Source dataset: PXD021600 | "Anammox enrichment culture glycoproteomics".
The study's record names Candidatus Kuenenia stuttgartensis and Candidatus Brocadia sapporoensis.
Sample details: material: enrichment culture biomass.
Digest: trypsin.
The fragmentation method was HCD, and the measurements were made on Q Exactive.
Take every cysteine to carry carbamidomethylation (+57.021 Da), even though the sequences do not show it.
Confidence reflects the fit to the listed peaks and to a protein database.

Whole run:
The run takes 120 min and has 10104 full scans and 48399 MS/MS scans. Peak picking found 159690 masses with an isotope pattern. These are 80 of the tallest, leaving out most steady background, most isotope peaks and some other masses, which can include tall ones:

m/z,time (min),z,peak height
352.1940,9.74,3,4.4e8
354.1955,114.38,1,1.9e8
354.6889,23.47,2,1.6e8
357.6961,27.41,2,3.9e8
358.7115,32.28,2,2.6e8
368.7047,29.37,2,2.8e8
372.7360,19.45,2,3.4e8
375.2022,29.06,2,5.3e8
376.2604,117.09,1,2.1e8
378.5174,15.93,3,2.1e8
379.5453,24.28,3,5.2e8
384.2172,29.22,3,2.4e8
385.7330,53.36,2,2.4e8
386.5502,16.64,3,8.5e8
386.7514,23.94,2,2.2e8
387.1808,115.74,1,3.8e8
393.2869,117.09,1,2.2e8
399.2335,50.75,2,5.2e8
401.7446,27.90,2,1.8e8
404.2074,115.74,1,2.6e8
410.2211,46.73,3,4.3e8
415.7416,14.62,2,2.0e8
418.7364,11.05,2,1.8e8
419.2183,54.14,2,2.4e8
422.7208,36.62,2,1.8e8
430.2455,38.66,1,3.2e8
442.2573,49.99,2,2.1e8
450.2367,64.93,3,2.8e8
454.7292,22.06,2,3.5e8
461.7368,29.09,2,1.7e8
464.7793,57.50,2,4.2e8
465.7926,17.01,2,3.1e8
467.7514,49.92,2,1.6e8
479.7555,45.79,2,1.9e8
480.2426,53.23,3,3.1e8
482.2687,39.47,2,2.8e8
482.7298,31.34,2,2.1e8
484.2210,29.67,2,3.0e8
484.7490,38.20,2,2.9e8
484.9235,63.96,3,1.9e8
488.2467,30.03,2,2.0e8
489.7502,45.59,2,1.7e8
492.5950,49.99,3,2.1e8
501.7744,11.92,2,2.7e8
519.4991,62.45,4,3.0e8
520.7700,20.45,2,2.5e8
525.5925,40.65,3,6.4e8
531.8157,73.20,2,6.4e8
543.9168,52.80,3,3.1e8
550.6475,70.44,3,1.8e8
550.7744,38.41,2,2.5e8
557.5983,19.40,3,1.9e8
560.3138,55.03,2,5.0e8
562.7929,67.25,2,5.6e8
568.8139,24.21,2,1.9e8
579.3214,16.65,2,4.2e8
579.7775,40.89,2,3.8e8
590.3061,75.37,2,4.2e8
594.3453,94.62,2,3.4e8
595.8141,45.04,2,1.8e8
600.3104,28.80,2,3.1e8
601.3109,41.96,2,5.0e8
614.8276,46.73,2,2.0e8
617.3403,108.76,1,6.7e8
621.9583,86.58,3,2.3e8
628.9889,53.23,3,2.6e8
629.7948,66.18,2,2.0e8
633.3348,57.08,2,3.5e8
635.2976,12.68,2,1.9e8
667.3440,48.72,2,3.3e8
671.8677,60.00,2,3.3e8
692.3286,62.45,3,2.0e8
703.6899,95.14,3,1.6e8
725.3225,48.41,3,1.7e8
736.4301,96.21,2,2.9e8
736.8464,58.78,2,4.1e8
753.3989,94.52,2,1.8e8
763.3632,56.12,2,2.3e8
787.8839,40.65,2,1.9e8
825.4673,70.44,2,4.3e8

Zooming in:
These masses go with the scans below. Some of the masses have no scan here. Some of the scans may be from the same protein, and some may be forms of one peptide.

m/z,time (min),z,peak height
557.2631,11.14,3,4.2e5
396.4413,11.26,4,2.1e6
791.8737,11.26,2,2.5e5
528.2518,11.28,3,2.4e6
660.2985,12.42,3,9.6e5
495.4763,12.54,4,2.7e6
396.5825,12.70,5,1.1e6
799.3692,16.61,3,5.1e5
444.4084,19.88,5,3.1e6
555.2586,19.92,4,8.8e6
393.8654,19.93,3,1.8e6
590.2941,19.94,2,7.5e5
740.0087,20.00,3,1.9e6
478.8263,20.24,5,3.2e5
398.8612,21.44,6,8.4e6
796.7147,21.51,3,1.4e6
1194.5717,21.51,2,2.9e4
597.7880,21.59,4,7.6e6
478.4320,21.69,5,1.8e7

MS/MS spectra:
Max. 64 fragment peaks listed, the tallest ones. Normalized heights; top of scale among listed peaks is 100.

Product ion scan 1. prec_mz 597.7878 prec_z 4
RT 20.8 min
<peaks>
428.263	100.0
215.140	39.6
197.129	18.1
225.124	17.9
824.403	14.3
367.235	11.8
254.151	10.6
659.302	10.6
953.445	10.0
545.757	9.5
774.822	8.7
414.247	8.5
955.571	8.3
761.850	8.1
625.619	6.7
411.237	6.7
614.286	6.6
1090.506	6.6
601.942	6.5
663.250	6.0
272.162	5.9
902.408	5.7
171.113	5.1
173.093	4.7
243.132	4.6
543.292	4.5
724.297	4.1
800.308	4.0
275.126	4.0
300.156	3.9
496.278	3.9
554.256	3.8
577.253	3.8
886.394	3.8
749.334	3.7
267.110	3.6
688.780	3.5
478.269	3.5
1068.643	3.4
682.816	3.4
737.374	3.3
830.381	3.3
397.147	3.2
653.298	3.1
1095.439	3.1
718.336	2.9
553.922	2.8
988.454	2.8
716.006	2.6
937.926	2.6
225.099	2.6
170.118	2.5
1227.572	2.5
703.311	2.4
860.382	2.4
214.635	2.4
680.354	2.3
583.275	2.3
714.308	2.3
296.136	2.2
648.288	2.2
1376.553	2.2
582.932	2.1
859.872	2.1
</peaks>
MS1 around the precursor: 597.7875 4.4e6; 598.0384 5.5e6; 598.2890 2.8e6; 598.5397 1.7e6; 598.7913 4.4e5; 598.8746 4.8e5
Annotation:
ion	m/z
y4+	428.263
y4++	214.635
y5+ +D	543.292
y6+ +H	680.354
y7+ +G	737.374
y8+ +S	824.403
y9+ +E	953.445
y10+ +H	1090.506
y10++	545.757
y11+ +H	1227.572
y11++	614.286
y12++ +H	682.816
y14++ +SA	761.850
y15++ +H	830.381
y15+++	553.922
y16+++ +S	582.932
y17++ +G	902.408
y17+++	601.942
y18++ +A	937.926
y18+++	625.619
y19++ +T	988.454
y19+++	659.302
y21+++ +GI	716.006
b2+ +EL	243.132
b3+ +G	300.156
y4-NH3+	411.237
b2-H2O+	225.124
b5-H2O+	496.278
a2+	215.140
a3+	272.162
int(LG)	171.113
int(TA)	173.093
int(SH)	225.099
int(HE)	267.110
int(HH)	275.126
int(HSA)	296.136
int(SGHD)	397.147
y15+++ iso1	554.256
Putative peptide: ELGITAGSHSAHHHESGHDPAAR(me)
P(correct): 85%
Other possibilities: something unlisted [15%]
Source protein: Hydrazine dehydrogenase (kustc0694, Q1PW30, Kuenenia stuttgartiensis)

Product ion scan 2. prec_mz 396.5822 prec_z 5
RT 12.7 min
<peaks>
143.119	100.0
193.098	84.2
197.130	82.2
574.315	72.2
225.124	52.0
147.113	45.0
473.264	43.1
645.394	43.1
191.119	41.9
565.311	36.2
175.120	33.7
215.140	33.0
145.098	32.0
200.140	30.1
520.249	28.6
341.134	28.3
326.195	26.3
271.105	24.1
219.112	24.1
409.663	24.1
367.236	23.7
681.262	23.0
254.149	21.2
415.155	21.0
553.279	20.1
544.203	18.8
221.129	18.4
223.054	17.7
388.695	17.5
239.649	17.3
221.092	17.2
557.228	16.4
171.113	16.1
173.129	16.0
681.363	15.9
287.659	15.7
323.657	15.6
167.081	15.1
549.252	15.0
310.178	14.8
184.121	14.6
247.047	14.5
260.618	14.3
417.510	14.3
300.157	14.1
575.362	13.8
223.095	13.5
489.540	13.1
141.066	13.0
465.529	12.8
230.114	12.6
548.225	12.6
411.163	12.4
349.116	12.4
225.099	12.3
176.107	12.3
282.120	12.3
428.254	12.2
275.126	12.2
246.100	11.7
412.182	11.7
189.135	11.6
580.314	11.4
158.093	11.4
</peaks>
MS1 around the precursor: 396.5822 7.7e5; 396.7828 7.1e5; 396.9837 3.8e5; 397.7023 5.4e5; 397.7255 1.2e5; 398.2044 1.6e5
Compared with scan 1, the neutral mass is about 409.25 Da lighter. The peaks in common include scan 1's b3+. Moved by the same mass, divided by the ion's charge: that scan's y6+ to 271.105 (y2+ here), y8+ to 415.155 (y4+ here), y9+ to 544.203 (y5+ here), y10+ to 681.262 (y6+ here), y10++ to 341.134 (y6++ here).
Annotation:
ion	m/z
y2+ +HD	271.105
y4+ +SG	415.155
y5+ +E	544.203
y6+ +H	681.262
y6++	341.134
y7++ +H	409.663
y10++ +SAH	557.228
y11+++ +H	417.510
y13+++ +GS	465.529
b3+ +ELG	300.157
y10-H2O++	548.225
b2-H2O+	225.124
a2+	215.140
Putative peptide: ELGITAGSHSAHHHESGHD
P(correct): 99%
Other possibilities: -
Source protein: Hydrazine dehydrogenase (kustc0694, Q1PW30, Kuenenia stuttgartiensis)

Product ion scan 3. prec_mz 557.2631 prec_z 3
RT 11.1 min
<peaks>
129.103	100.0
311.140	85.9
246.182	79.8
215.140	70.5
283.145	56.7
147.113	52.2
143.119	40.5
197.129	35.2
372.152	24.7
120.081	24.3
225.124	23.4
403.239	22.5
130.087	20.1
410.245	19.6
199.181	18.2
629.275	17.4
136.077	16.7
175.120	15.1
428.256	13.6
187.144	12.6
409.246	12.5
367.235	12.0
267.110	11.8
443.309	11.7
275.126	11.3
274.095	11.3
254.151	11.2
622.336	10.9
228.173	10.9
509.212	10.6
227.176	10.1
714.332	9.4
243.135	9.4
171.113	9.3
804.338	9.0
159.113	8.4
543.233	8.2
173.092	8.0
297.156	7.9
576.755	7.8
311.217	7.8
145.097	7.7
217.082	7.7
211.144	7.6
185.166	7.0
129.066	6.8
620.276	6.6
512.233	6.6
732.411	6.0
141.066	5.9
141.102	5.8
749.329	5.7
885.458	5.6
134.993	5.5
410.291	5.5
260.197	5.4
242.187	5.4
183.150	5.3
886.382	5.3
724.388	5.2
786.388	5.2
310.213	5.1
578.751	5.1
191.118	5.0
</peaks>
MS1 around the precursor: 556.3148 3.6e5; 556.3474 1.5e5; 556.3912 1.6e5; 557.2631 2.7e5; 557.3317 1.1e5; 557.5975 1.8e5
Compared with scan 1, this peptide measures about 718.35 Da lighter. The peaks in common include that scan's b2+. Shifted by that mass, divided by the ion's charge: that scan's y10+ to 372.152 (y3+ here), y11+ to 509.212 (y4+ here), y17++ to 543.233 (y10++ here), y18++ to 578.751 (y11++ here), y19++ to 629.275 (y12++ here).
Annotation:
ion	m/z
y3+ +HES	372.152
y4+ +H	509.212
y7+ +SAH	804.338
y10++ +GSH	543.233
y11++ +A	578.751
y12++ +T	629.275
y14++ +GI	714.332
b2+ +EL	243.135
y2-H2O+	217.082
y12-H2O++	620.276
b2-H2O+	225.124
a2+	215.140
Putative peptide: ELGITAGSHSAHHHES
P(correct): 90%
Other possibilities: -
Source protein: Hydrazine dehydrogenase (kustc0694, Q1PW30, Kuenenia stuttgartiensis)

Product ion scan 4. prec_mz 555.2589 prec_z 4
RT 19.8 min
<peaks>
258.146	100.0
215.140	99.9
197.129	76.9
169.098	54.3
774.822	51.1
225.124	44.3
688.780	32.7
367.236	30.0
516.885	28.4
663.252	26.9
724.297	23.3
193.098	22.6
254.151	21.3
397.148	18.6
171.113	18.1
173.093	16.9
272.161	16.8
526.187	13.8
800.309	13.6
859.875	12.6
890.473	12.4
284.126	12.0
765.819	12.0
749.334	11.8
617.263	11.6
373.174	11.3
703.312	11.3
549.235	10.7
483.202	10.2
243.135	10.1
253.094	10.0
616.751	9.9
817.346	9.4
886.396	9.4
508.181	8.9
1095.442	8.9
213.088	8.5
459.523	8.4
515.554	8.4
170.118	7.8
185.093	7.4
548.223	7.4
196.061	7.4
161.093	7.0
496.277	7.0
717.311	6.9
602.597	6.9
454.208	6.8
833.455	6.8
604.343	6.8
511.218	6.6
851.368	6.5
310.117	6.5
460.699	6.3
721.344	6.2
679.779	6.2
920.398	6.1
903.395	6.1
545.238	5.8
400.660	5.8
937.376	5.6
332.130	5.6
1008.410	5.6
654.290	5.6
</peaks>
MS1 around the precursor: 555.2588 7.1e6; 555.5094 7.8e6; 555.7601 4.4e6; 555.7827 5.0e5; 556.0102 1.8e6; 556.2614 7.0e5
Compared with scan 2, this peptide measures about 239.13 Da heavier. Shifted by that mass, divided by the ion's charge: that scan's y4+ to 654.290 (y7+ here), y6+ to 920.398 (y9+ here), y6++ to 460.699 (y9++ here), y13+++ to 545.238 (y16+++ here).
Annotation:
ion	m/z
y2+ +AA	161.093
y3+ +P	258.146
y4+ +D	373.174
y7+ +SGH	654.290
y9+ +HE	920.398
y9++	460.699
y16++	817.346
y16+++	545.238
y18++ +TA	903.395
y18+++	602.597
b2+ +EL	243.135
b2-H2O+	225.124
b5-H2O+	496.277
a2+	215.140
a3+	272.161
int(DPA)	284.126
int(GHD)	310.117
int(SGHD)	397.148
Putative peptide: ELGITAGSHSAHHHESGHDPAA
P(correct): 90%
Other possibilities: -
Source protein: Hydrazine dehydrogenase (kustc0694, Q1PW30, Kuenenia stuttgartiensis)

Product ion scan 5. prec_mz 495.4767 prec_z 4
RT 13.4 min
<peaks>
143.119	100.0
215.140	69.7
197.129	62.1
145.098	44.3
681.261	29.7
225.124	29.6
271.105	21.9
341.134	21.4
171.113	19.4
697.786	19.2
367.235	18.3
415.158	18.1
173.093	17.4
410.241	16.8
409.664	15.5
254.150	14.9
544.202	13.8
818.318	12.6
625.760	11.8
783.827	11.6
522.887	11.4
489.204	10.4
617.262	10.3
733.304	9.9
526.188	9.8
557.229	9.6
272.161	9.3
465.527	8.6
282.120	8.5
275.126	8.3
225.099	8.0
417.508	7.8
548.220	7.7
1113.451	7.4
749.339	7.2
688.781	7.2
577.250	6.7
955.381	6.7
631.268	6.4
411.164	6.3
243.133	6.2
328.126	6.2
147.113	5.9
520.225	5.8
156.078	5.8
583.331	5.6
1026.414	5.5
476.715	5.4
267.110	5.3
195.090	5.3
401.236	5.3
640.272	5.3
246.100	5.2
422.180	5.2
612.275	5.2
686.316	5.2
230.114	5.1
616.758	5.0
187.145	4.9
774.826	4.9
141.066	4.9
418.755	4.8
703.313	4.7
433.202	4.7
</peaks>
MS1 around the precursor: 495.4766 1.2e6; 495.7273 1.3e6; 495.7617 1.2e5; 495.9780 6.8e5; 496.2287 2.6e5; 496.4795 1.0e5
Same neutral mass as scan 2, in a different charge state. Recurring here: scan 2's y4+, y5+, y6+, y6++, y7++, y10++, y11+++ and y13+++.
Annotation:
ion	m/z
y2+ +HD	271.105
y3+ +G	328.126
y4+ +S	415.158
y5+ +E	544.202
y6+ +H	681.261
y6++	341.134
y7+ +H	818.318
y7++	409.664
y8+ +H	955.381
y9+ +A	1026.414
y10+ +S	1113.451
y10++	557.229
y11++ +H	625.760
y11+++	417.508
y13++ +GS	697.786
y13+++	465.527
y14++ +A	733.304
y14+++	489.204
y15++ +T	783.827
y15+++	522.887
b2+ +EL	243.133
y5-H2O+	526.188
y10-H2O++	548.220
y11-H2O++	616.758
y13-H2O++	688.781
y15-H2O++	774.826
b2-H2O+	225.124
a2+	215.140
a3+	272.161
int(LG-CO)	143.119
int(TA-CO)	145.098
int(LG)	171.113
int(TA)	173.093
int(GH)	195.090
int(SH)	225.099
int(TAG)	230.114
int(HE)	267.110
int(HH)	275.126
int(GSH)	282.120
int(HESG)	411.164
Putative peptide: ELGITAGSHSAHHHESGHD
P(correct): 99%
Other possibilities: -
Source protein: Hydrazine dehydrogenase (kustc0694, Q1PW30, Kuenenia stuttgartiensis)

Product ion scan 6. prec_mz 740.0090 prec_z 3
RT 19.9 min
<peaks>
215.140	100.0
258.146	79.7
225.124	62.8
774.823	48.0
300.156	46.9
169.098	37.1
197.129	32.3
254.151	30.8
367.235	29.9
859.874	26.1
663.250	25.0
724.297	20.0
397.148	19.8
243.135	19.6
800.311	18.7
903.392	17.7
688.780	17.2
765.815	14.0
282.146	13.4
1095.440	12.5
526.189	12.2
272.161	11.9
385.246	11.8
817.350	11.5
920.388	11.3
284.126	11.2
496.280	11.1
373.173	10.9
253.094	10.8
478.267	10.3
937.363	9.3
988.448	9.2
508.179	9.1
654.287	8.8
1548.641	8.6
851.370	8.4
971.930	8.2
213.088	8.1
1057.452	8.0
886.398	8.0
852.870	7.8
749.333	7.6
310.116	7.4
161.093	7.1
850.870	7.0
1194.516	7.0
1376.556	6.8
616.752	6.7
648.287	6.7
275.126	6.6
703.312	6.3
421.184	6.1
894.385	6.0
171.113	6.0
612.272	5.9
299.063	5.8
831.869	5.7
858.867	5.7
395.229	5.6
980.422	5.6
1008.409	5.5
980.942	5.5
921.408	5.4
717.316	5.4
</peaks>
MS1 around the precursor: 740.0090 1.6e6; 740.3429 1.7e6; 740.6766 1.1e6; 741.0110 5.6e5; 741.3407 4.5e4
The same neutral mass as scan 4, in a different charge state and at about the same time. Shared peaks include scan 4's b2+, y2+, y3+, y4+, y7+, y9+, y16++ and y18++.
Annotation:
ion	m/z
y2+ +AA	161.093
y3+ +P	258.146
y4+ +D	373.173
y7+ +SGH	654.287
y9+ +HE	920.388
y10+ +H	1057.452
y11+ +H	1194.516
y16++	817.350
y17++ +A	852.870
y18++ +T	903.392
y20++ +GI	988.448
b2+ +EL	243.135
b3+ +G	300.156
b19++	980.942
y6-H2O++	275.126
y18-H2O++	894.385
b2-H2O+	225.124
b3-H2O+	282.146
b4-H2O+	395.229
b5-H2O+	496.280
b19-H2O++	971.930
a2+	215.140
a3+	272.161
int(PA)	169.098
int(LG)	171.113
int(DP)	213.088
int(HD)	253.094
int(DPA)	284.126
int(GHD)	310.116
int(LGIT)	385.246
int(SGHD)	397.148
int(HDPA)	421.184
Putative peptide: ELGITAGSHSAHHHESGHDPAA
P(correct): 99%
Other possibilities: -
Source protein: Hydrazine dehydrogenase (kustc0694, Q1PW30, Kuenenia stuttgartiensis)

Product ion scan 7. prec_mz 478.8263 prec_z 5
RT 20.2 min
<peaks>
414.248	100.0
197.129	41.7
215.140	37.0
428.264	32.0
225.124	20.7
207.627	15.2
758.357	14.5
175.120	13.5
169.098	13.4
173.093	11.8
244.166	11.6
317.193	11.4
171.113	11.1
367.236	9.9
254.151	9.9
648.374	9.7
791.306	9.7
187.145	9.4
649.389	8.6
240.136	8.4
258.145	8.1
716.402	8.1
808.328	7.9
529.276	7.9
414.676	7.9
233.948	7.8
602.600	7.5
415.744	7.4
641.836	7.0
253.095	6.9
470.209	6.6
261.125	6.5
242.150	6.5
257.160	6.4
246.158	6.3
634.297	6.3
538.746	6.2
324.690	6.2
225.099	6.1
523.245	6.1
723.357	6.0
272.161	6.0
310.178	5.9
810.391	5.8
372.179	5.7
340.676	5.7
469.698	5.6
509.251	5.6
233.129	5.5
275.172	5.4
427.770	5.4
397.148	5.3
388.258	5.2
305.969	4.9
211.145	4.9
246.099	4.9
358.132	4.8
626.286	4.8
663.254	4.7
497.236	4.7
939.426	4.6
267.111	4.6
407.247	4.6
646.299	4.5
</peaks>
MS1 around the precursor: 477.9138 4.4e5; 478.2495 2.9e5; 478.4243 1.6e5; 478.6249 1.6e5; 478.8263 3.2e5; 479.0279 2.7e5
Annotation:
ion	m/z
y1+ +R	175.120
y2+ +A	246.158
y3+ +A	317.193
y4+ +P	414.248
y4++	207.627
y5+ +D	529.276
y7+ +GH	723.357
y8+ +S	810.391
y9+ +E	939.426
y10++ +H	538.746
y17+++	602.600
y18+++ +A	626.286
b2-H2O+	225.124
a2+	215.140
a3+	272.161
int(PAA)	240.136
int(SGHD)	397.148
Putative peptide: ELGITAGSHSAHH(ox)HESGHDPAAR
P(correct): 20%
Other possibilities: ELGITAGSHSAH(ox)HHESGHDPAAR [20%]; ELGITAGSH(ox)SAHHHESGHDPAAR [20%]; ELGITAGSHSAHHH(ox)ESGHDPAAR [5%]; something unlisted [35%]
Source protein: Hydrazine dehydrogenase (kustc0694, Q1PW30, Kuenenia stuttgartiensis), if the peptide is right

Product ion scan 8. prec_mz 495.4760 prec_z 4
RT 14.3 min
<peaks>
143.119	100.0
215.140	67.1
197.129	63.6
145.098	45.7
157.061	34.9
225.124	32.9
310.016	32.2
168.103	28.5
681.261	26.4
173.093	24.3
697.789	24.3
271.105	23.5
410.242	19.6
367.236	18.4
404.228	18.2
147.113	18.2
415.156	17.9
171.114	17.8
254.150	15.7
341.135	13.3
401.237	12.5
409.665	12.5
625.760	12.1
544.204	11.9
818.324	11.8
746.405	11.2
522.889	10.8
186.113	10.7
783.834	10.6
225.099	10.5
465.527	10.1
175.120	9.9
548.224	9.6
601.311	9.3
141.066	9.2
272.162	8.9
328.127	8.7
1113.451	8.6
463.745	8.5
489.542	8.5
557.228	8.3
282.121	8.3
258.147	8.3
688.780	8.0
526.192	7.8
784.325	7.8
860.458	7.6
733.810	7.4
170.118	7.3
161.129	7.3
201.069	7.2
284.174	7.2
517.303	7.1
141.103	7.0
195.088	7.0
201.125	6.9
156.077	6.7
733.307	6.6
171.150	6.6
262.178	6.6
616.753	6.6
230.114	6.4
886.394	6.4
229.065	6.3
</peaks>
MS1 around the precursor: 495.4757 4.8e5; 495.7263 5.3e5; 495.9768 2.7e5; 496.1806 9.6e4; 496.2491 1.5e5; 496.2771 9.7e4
The same neutral mass as scan 2, at another charge, but 2 min later. Shared peaks include scan 2's y2+, y4+, y5+, y6+, y6++, y7++, y10++ and y13+++.
Annotation:
ion	m/z
y2+ +HD	271.105
y3+ +G	328.127
y4+ +S	415.156
y5+ +E	544.204
y6+ +H	681.261
y6++	341.135
y7+ +H	818.324
y7++	409.665
y10+ +SAH	1113.451
y10++	557.228
y11++ +H	625.760
y13++ +GS	697.789
y13+++	465.527
y14++ +A	733.307
y15++ +T	783.834
y15+++	522.889
y5-H2O+	526.192
y10-H2O++	548.224
y11-H2O++	616.753
y13-H2O++	688.780
b2-H2O+	225.124
a2+	215.140
a3+	272.162
int(TAG)	230.114
int(GSH)	282.121
y14++ iso1	733.810
Putative peptide: ELGITAGSHSAHHHESGHD
P(correct): 99%
Other possibilities: -
Source protein: Hydrazine dehydrogenase (kustc0694, Q1PW30, Kuenenia stuttgartiensis)

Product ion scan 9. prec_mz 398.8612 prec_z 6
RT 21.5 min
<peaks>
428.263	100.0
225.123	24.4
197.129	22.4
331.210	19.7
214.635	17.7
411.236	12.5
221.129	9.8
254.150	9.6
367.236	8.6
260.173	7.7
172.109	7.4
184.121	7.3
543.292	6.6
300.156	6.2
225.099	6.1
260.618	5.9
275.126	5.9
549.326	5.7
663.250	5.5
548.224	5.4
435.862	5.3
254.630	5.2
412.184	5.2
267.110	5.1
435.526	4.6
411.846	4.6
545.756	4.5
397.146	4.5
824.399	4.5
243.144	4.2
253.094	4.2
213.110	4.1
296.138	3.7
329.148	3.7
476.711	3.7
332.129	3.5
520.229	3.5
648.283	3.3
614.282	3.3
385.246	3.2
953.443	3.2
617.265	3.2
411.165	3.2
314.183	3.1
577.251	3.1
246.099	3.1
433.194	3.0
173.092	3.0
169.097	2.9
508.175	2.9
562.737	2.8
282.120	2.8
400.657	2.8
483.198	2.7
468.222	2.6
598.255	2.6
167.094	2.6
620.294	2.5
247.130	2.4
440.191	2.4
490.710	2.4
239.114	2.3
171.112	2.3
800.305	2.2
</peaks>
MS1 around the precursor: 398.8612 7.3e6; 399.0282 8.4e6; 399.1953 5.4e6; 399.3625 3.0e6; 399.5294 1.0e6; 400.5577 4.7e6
Annotation:
ion	m/z
y2+ +AR(me)	260.173
y3+ +A	331.210
y4+ +P	428.263
y4++	214.635
y5+ +D	543.292
y8+ +SGH	824.399
y9+ +E	953.443
y10++ +H	545.756
y11++ +H	614.282
b3+ +ELG	300.156
y1-NH3+	172.109
y2-NH3+	243.144
y3-NH3+	314.183
y4-NH3+	411.236
y9-H2O++	468.222
b2-H2O+	225.123
int(PA)	169.097
int(LG)	171.112
int(TA)	173.092
int(SH)	225.099
int(HE-CO)	239.114
int(HH-CO)	247.130
int(HD)	253.094
int(HE)	267.110
int(HH)	275.126
int(GSH)	282.120
int(HSA)	296.138
int(LGIT)	385.246
int(SGHD)	397.146
int(HESG)	411.165
int(HHH)	412.184
int(HSAH)	433.194
Putative peptide: ELGITAGSHSAHHHESGHDPAAR(me)
P(correct): 40%
Other possibilities: something unlisted [60%]
Source protein: Hydrazine dehydrogenase (kustc0694, Q1PW30, Kuenenia stuttgartiensis), if the peptide is right

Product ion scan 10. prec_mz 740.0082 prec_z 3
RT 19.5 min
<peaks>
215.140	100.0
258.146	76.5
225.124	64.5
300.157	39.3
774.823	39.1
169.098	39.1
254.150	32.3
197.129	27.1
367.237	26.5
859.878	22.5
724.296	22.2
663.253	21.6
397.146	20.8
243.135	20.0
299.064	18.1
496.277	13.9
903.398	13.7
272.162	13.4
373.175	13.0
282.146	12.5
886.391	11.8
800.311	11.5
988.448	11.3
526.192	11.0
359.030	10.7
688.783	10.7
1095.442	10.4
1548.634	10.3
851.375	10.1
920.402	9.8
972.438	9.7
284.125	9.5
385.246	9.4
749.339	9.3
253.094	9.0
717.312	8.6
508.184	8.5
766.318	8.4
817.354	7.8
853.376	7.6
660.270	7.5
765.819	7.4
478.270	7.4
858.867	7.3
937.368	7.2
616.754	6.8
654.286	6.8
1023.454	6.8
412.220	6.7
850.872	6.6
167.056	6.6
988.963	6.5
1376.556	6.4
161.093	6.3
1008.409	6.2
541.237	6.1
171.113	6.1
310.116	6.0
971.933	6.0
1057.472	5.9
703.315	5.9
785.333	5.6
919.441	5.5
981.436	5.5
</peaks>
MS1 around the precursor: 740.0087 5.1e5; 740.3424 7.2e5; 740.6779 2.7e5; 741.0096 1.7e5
Same precursor as scan 6 and at about the same time. The peaks in common include scan 6's y2+, y3+, y4+, y7+, y9+, y16++, y18++ and y20++.
Annotation:
ion	m/z
y2+ +AA	161.093
y3+ +P	258.146
y4+ +D	373.175
y7+ +SGH	654.286
y9+ +HE	920.402
y16++	817.354
y18++ +TA	903.398
y20++ +GI	988.448
b2+ +EL	243.135
b3+ +G	300.157
b2-H2O+	225.124
b3-H2O+	282.146
b5-H2O+	496.277
b19-H2O++	971.933
a2+	215.140
a3+	272.162
int(PA)	169.098
int(LG)	171.113
int(HD)	253.094
int(DPA)	284.125
int(GHD)	310.116
int(LGIT)	385.246
int(SGHD)	397.146
b19-H2O++ iso1	972.438
Putative peptide: ELGITAGSHSAHHHESGHDPAA
P(correct): 90%
Other possibilities: -
Source protein: Hydrazine dehydrogenase (kustc0694, Q1PW30, Kuenenia stuttgartiensis)

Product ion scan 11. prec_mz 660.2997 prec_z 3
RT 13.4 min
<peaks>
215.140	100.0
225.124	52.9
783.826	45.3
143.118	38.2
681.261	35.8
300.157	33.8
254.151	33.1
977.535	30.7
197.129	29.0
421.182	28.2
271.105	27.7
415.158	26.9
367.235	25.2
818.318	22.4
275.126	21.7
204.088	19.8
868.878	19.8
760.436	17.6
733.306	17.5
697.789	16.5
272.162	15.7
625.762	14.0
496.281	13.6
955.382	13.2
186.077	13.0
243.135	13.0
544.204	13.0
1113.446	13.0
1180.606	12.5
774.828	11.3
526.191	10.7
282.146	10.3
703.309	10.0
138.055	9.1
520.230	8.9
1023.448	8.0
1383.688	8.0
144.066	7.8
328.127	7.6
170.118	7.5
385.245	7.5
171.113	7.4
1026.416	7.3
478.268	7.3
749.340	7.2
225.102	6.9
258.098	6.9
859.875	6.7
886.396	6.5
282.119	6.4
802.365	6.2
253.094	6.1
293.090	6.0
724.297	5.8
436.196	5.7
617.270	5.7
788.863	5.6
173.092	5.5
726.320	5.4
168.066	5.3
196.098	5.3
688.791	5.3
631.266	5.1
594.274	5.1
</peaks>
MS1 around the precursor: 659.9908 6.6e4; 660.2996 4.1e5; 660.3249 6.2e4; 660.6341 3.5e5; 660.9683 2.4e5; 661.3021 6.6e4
The same neutral mass as scan 5, in a different charge state and at about the same time. Recurring here: that scan's y7+, y8+, y9+, y10+, y11++, y13++, y14++ and y15++.
Annotation:
ion	m/z
y2+ +HD	271.105
y3+ +G	328.127
y4+ +S	415.158
y5+ +E	544.204
y6+ +H	681.261
y7+ +H	818.318
y8+ +H	955.382
y9+ +A	1026.416
y10+ +S	1113.446
y11++ +H	625.762
y13++ +GS	697.789
y14++ +A	733.306
y15++ +T	783.826
y17++ +GI	868.878
b2+ +EL	243.135
b3+ +G	300.157
y2-H2O+	253.094
y5-H2O+	526.191
y13-H2O++	688.791
y14-H2O++	724.297
y15-H2O++	774.828
y17-H2O++	859.875
b2-H2O+	225.124
b3-H2O+	282.146
b5-H2O+	496.281
a2+	215.140
a3+	272.162
int(LG-CO)	143.118
int(LG)	171.113
int(TA)	173.092
int(HH)	275.126
int(GSH)	282.119
int(LGIT)	385.245
Putative peptide: ELGITAGSHSAHHHESGHD
P(correct): 99%
Other possibilities: -
Source protein: Hydrazine dehydrogenase (kustc0694, Q1PW30, Kuenenia stuttgartiensis)

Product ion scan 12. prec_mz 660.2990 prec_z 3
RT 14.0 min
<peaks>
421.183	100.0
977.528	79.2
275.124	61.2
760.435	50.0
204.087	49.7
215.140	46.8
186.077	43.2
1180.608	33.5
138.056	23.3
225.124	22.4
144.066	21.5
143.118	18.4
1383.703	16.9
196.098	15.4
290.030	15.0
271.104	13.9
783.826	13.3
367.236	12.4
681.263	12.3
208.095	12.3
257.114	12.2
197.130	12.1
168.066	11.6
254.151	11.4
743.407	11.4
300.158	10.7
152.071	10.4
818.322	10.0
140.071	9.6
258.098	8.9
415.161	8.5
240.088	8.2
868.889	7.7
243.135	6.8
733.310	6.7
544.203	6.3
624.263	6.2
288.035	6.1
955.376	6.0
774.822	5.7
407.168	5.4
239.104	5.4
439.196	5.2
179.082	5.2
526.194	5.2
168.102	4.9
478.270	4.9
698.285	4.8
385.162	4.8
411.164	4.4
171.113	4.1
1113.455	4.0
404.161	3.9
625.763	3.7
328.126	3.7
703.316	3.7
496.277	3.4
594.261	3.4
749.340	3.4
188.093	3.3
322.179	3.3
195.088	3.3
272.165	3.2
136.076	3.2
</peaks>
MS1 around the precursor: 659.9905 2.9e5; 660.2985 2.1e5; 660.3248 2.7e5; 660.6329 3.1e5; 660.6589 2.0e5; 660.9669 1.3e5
Same neutral mass as scan 8, in a different charge state and at about the same time. Shared peaks include that scan's y4+, y5+, y6+, y7+, y10+, y11++, y14++ and y15++.
Annotation:
ion	m/z
y2+ +HD	271.104
y3+ +G	328.126
y4+ +S	415.161
y5+ +E	544.203
y6+ +H	681.263
y7+ +H	818.322
y8+ +H	955.376
y10+ +SA	1113.455
y11++ +H	625.763
y14++ +AGS	733.310
y15++ +T	783.826
y17++ +GI	868.889
b2+ +EL	243.135
b3+ +G	300.158
y5-H2O+	526.194
y15-H2O++	774.822
b2-H2O+	225.124
b5-H2O+	496.277
a2+	215.140
a3+	272.165
int(HESG)	411.164
Putative peptide: ELGITAGSHSAHHHESGHD
P(correct): 99%
Other possibilities: -
Source protein: Hydrazine dehydrogenase (kustc0694, Q1PW30, Kuenenia stuttgartiensis)

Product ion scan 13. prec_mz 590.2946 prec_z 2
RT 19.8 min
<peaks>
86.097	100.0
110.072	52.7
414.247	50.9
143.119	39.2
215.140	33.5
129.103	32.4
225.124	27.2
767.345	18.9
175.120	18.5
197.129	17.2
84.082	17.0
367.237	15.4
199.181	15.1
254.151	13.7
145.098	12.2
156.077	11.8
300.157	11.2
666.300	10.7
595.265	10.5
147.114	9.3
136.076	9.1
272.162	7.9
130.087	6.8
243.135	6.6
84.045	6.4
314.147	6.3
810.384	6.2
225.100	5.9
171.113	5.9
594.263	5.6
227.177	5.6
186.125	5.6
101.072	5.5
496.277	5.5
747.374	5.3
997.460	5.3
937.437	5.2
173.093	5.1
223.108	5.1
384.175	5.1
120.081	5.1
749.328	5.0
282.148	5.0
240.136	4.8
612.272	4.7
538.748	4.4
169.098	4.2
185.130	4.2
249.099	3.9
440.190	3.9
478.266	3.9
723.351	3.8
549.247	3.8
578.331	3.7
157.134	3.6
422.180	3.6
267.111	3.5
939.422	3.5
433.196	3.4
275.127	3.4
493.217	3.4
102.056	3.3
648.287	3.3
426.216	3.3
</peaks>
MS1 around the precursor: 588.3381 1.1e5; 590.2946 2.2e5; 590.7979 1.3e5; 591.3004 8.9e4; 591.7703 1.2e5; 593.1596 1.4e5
Relative to scan 3, the neutral mass is about 490.19 Da lighter. The peaks in common include that scan's b2+. Moved by the same mass, divided by the ion's charge: scan 3's y7+ to 314.147 (y3+ here), y12++ to 384.175 (y8++ here).
Annotation:
ion	m/z
y1+ +H	156.077
y3+ +SA	314.147
y6+ +GSH	595.265
y7+ +A	666.300
y8+ +T	767.345
y8++	384.175
y10+ +GI	937.437
b2+ +EL	243.135
b3+ +G	300.157
y4-H2O+	433.196
y7-H2O+	648.287
y8-H2O+	749.328
b2-H2O+	225.124
b3-H2O+	282.148
b5-H2O+	496.277
a1+	102.056
a2+	215.140
a3+	272.162
int(LG-CO)	143.119
int(TA-CO)	145.098
int(LG)	171.113
int(TA)	173.093
int(SH)	225.100
Imm-E-H2O	84.045
Imm-L/I	86.097
Imm-H	110.072
Putative peptide: ELGITAGSHSAH
P(correct): 99%
Other possibilities: -
Source protein: Hydrazine dehydrogenase (kustc0694, Q1PW30, Kuenenia stuttgartiensis)

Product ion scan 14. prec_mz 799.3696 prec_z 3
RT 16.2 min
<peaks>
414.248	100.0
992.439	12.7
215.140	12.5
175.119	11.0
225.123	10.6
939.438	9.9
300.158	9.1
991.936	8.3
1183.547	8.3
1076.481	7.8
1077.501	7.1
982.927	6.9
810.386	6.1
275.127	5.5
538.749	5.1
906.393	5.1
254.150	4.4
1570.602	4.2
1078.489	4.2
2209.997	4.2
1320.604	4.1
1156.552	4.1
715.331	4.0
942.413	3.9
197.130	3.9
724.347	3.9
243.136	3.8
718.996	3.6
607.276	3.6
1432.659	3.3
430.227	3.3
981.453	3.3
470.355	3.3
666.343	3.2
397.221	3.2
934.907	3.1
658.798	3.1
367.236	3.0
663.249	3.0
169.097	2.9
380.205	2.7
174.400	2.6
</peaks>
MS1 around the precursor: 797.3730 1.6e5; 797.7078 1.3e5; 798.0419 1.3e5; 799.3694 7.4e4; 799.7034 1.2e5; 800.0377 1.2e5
Annotation: no assignments
Putative peptide: unidentified

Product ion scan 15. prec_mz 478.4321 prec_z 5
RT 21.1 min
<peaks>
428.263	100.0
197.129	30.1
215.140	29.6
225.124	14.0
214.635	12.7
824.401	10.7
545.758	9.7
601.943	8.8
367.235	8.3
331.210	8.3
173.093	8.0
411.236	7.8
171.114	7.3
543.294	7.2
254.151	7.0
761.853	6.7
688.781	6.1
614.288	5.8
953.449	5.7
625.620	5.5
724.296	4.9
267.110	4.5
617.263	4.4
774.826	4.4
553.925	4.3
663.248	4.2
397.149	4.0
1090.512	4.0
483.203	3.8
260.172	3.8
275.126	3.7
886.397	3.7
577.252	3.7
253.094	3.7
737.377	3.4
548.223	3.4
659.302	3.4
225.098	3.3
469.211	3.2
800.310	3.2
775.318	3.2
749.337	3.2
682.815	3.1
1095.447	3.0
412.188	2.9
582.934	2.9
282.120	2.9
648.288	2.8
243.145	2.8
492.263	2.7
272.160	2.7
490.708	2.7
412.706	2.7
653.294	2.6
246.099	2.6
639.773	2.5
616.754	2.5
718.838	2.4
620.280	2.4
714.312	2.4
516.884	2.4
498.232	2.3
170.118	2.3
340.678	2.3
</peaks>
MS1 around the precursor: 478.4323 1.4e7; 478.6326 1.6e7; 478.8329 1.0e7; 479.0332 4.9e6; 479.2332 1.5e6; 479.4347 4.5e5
Same neutral mass as scan 1, in a different charge state and at about the same time. The peaks in common include that scan's y11++, y12++, y14++, y15+++, y16+++, y17+++, y18+++ and y19+++.
Annotation:
ion	m/z
y2+ +AR(me)	260.172
y3+ +A	331.210
y4+ +P	428.263
y4++	214.635
y5+ +D	543.294
y6++ +H	340.678
y7+ +G	737.377
y8+ +S	824.401
y8++	412.706
y9+ +E	953.449
y10+ +H	1090.512
y10++	545.758
y11++ +H	614.288
y12++ +H	682.815
y14++ +SA	761.853
y15+++ +H	553.925
y16+++ +S	582.934
y17+++ +G	601.943
y18+++ +A	625.620
y19+++ +T	659.302
y2-NH3+	243.145
y4-NH3+	411.236
b2-H2O+	225.124
a2+	215.140
a3+	272.160
int(LG)	171.114
int(TA)	173.093
int(SH)	225.098
int(HD)	253.094
int(HE)	267.110
int(HH)	275.126
int(GSH)	282.120
int(SGHD)	397.149
int(HHH)	412.188
Putative peptide: ELGITAGSHSAHHHESGHDPAAR(me)
P(correct): 90%
Other possibilities: -
Source protein: Hydrazine dehydrogenase (kustc0694, Q1PW30, Kuenenia stuttgartiensis)

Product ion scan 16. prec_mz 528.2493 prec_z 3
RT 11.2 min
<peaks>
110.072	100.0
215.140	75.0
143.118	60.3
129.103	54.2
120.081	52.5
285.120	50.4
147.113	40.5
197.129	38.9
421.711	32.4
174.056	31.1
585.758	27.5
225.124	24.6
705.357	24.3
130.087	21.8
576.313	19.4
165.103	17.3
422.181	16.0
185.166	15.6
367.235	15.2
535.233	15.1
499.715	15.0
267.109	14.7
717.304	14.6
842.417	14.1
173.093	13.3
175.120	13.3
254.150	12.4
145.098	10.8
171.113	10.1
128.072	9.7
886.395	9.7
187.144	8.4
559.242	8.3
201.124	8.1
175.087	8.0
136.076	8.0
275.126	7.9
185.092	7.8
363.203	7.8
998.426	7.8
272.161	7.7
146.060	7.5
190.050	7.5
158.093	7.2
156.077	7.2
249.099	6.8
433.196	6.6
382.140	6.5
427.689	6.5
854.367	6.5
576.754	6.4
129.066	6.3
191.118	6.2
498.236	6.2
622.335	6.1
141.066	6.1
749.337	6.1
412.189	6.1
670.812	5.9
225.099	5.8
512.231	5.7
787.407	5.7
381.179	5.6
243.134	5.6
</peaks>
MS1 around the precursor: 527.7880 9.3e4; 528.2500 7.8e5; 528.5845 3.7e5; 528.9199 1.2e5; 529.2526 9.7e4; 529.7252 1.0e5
Compared with scan 3, the neutral mass is about 87.04 Da lighter. The peaks in common include that scan's b2+. Shifted by that mass, divided by the ion's charge: that scan's y4+ to 422.181 (y3+ here), y7+ to 717.304 (y6+ here), y10++ to 499.715 (y9++ here), y11++ to 535.233 (y10++ here), y12++ to 585.758 (y11++ here).
Annotation:
ion	m/z
y2+ +HE	285.120
y3+ +H	422.181
y4+ +H	559.242
y6+ +SA	717.304
y7+ +H	854.367
y7++	427.689
y9+ +GS	998.426
y9++	499.715
y10++ +A	535.233
y11++ +T	585.758
y13++ +GI	670.812
b2+ +EL	243.134
y2-H2O+	267.109
y11-H2O++	576.754
b2-H2O+	225.124
a2+	215.140
a3+	272.161
int(HHH)	412.189
int(HSAH)	433.196
Imm-H	110.072
Putative peptide: ELGITAGSHSAHHHE
P(correct): 99%
Other possibilities: -
Source protein: Hydrazine dehydrogenase (kustc0694, Q1PW30, Kuenenia stuttgartiensis)

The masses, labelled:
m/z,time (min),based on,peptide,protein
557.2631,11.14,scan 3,ELGITAGSHSAHHHES,kustc0694
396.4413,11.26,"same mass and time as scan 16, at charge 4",ELGITAGSHSAHHHE,kustc0694
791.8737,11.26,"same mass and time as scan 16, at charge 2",ELGITAGSHSAHHHE,kustc0694
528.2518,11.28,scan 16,ELGITAGSHSAHHHE,kustc0694
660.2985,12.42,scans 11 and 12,ELGITAGSHSAHHHESGHD,kustc0694
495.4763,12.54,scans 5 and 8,ELGITAGSHSAHHHESGHD,kustc0694
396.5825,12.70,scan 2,ELGITAGSHSAHHHESGHD,kustc0694
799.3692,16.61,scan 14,unknown,-
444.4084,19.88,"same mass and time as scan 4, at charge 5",ELGITAGSHSAHHHESGHDPAA,kustc0694
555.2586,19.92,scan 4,ELGITAGSHSAHHHESGHDPAA,kustc0694
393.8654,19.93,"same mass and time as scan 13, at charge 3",ELGITAGSHSAH,kustc0694
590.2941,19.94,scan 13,ELGITAGSHSAH,kustc0694
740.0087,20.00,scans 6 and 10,ELGITAGSHSAHHHESGHDPAA,kustc0694
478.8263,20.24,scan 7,ELGITAGSHSAHH(ox)HESGHDPAAR (only a guess),"kustc0694, if the peptide is right"
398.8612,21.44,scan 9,ELGITAGSHSAHHHESGHDPAAR(me) (only a guess),"kustc0694, if the peptide is right"
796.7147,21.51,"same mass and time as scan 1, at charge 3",ELGITAGSHSAHHHESGHDPAAR(me),kustc0694
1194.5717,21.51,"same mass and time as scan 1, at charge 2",ELGITAGSHSAHHHESGHDPAAR(me),kustc0694
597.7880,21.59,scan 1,ELGITAGSHSAHHHESGHDPAAR(me),kustc0694
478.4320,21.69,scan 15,ELGITAGSHSAHHHESGHDPAAR(me),kustc0694

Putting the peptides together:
- Scans 1, 2, 3, 4, 5, 6, 8, 10, 11, 12, 13, 15 and 16: 6 peptides of Hydrazine dehydrogenase (kustc0694, Q1PW30, Kuenenia stuttgartiensis). These scans cover residues 555-577 of its 582 residues. Scans 7 and 9 may belong here too.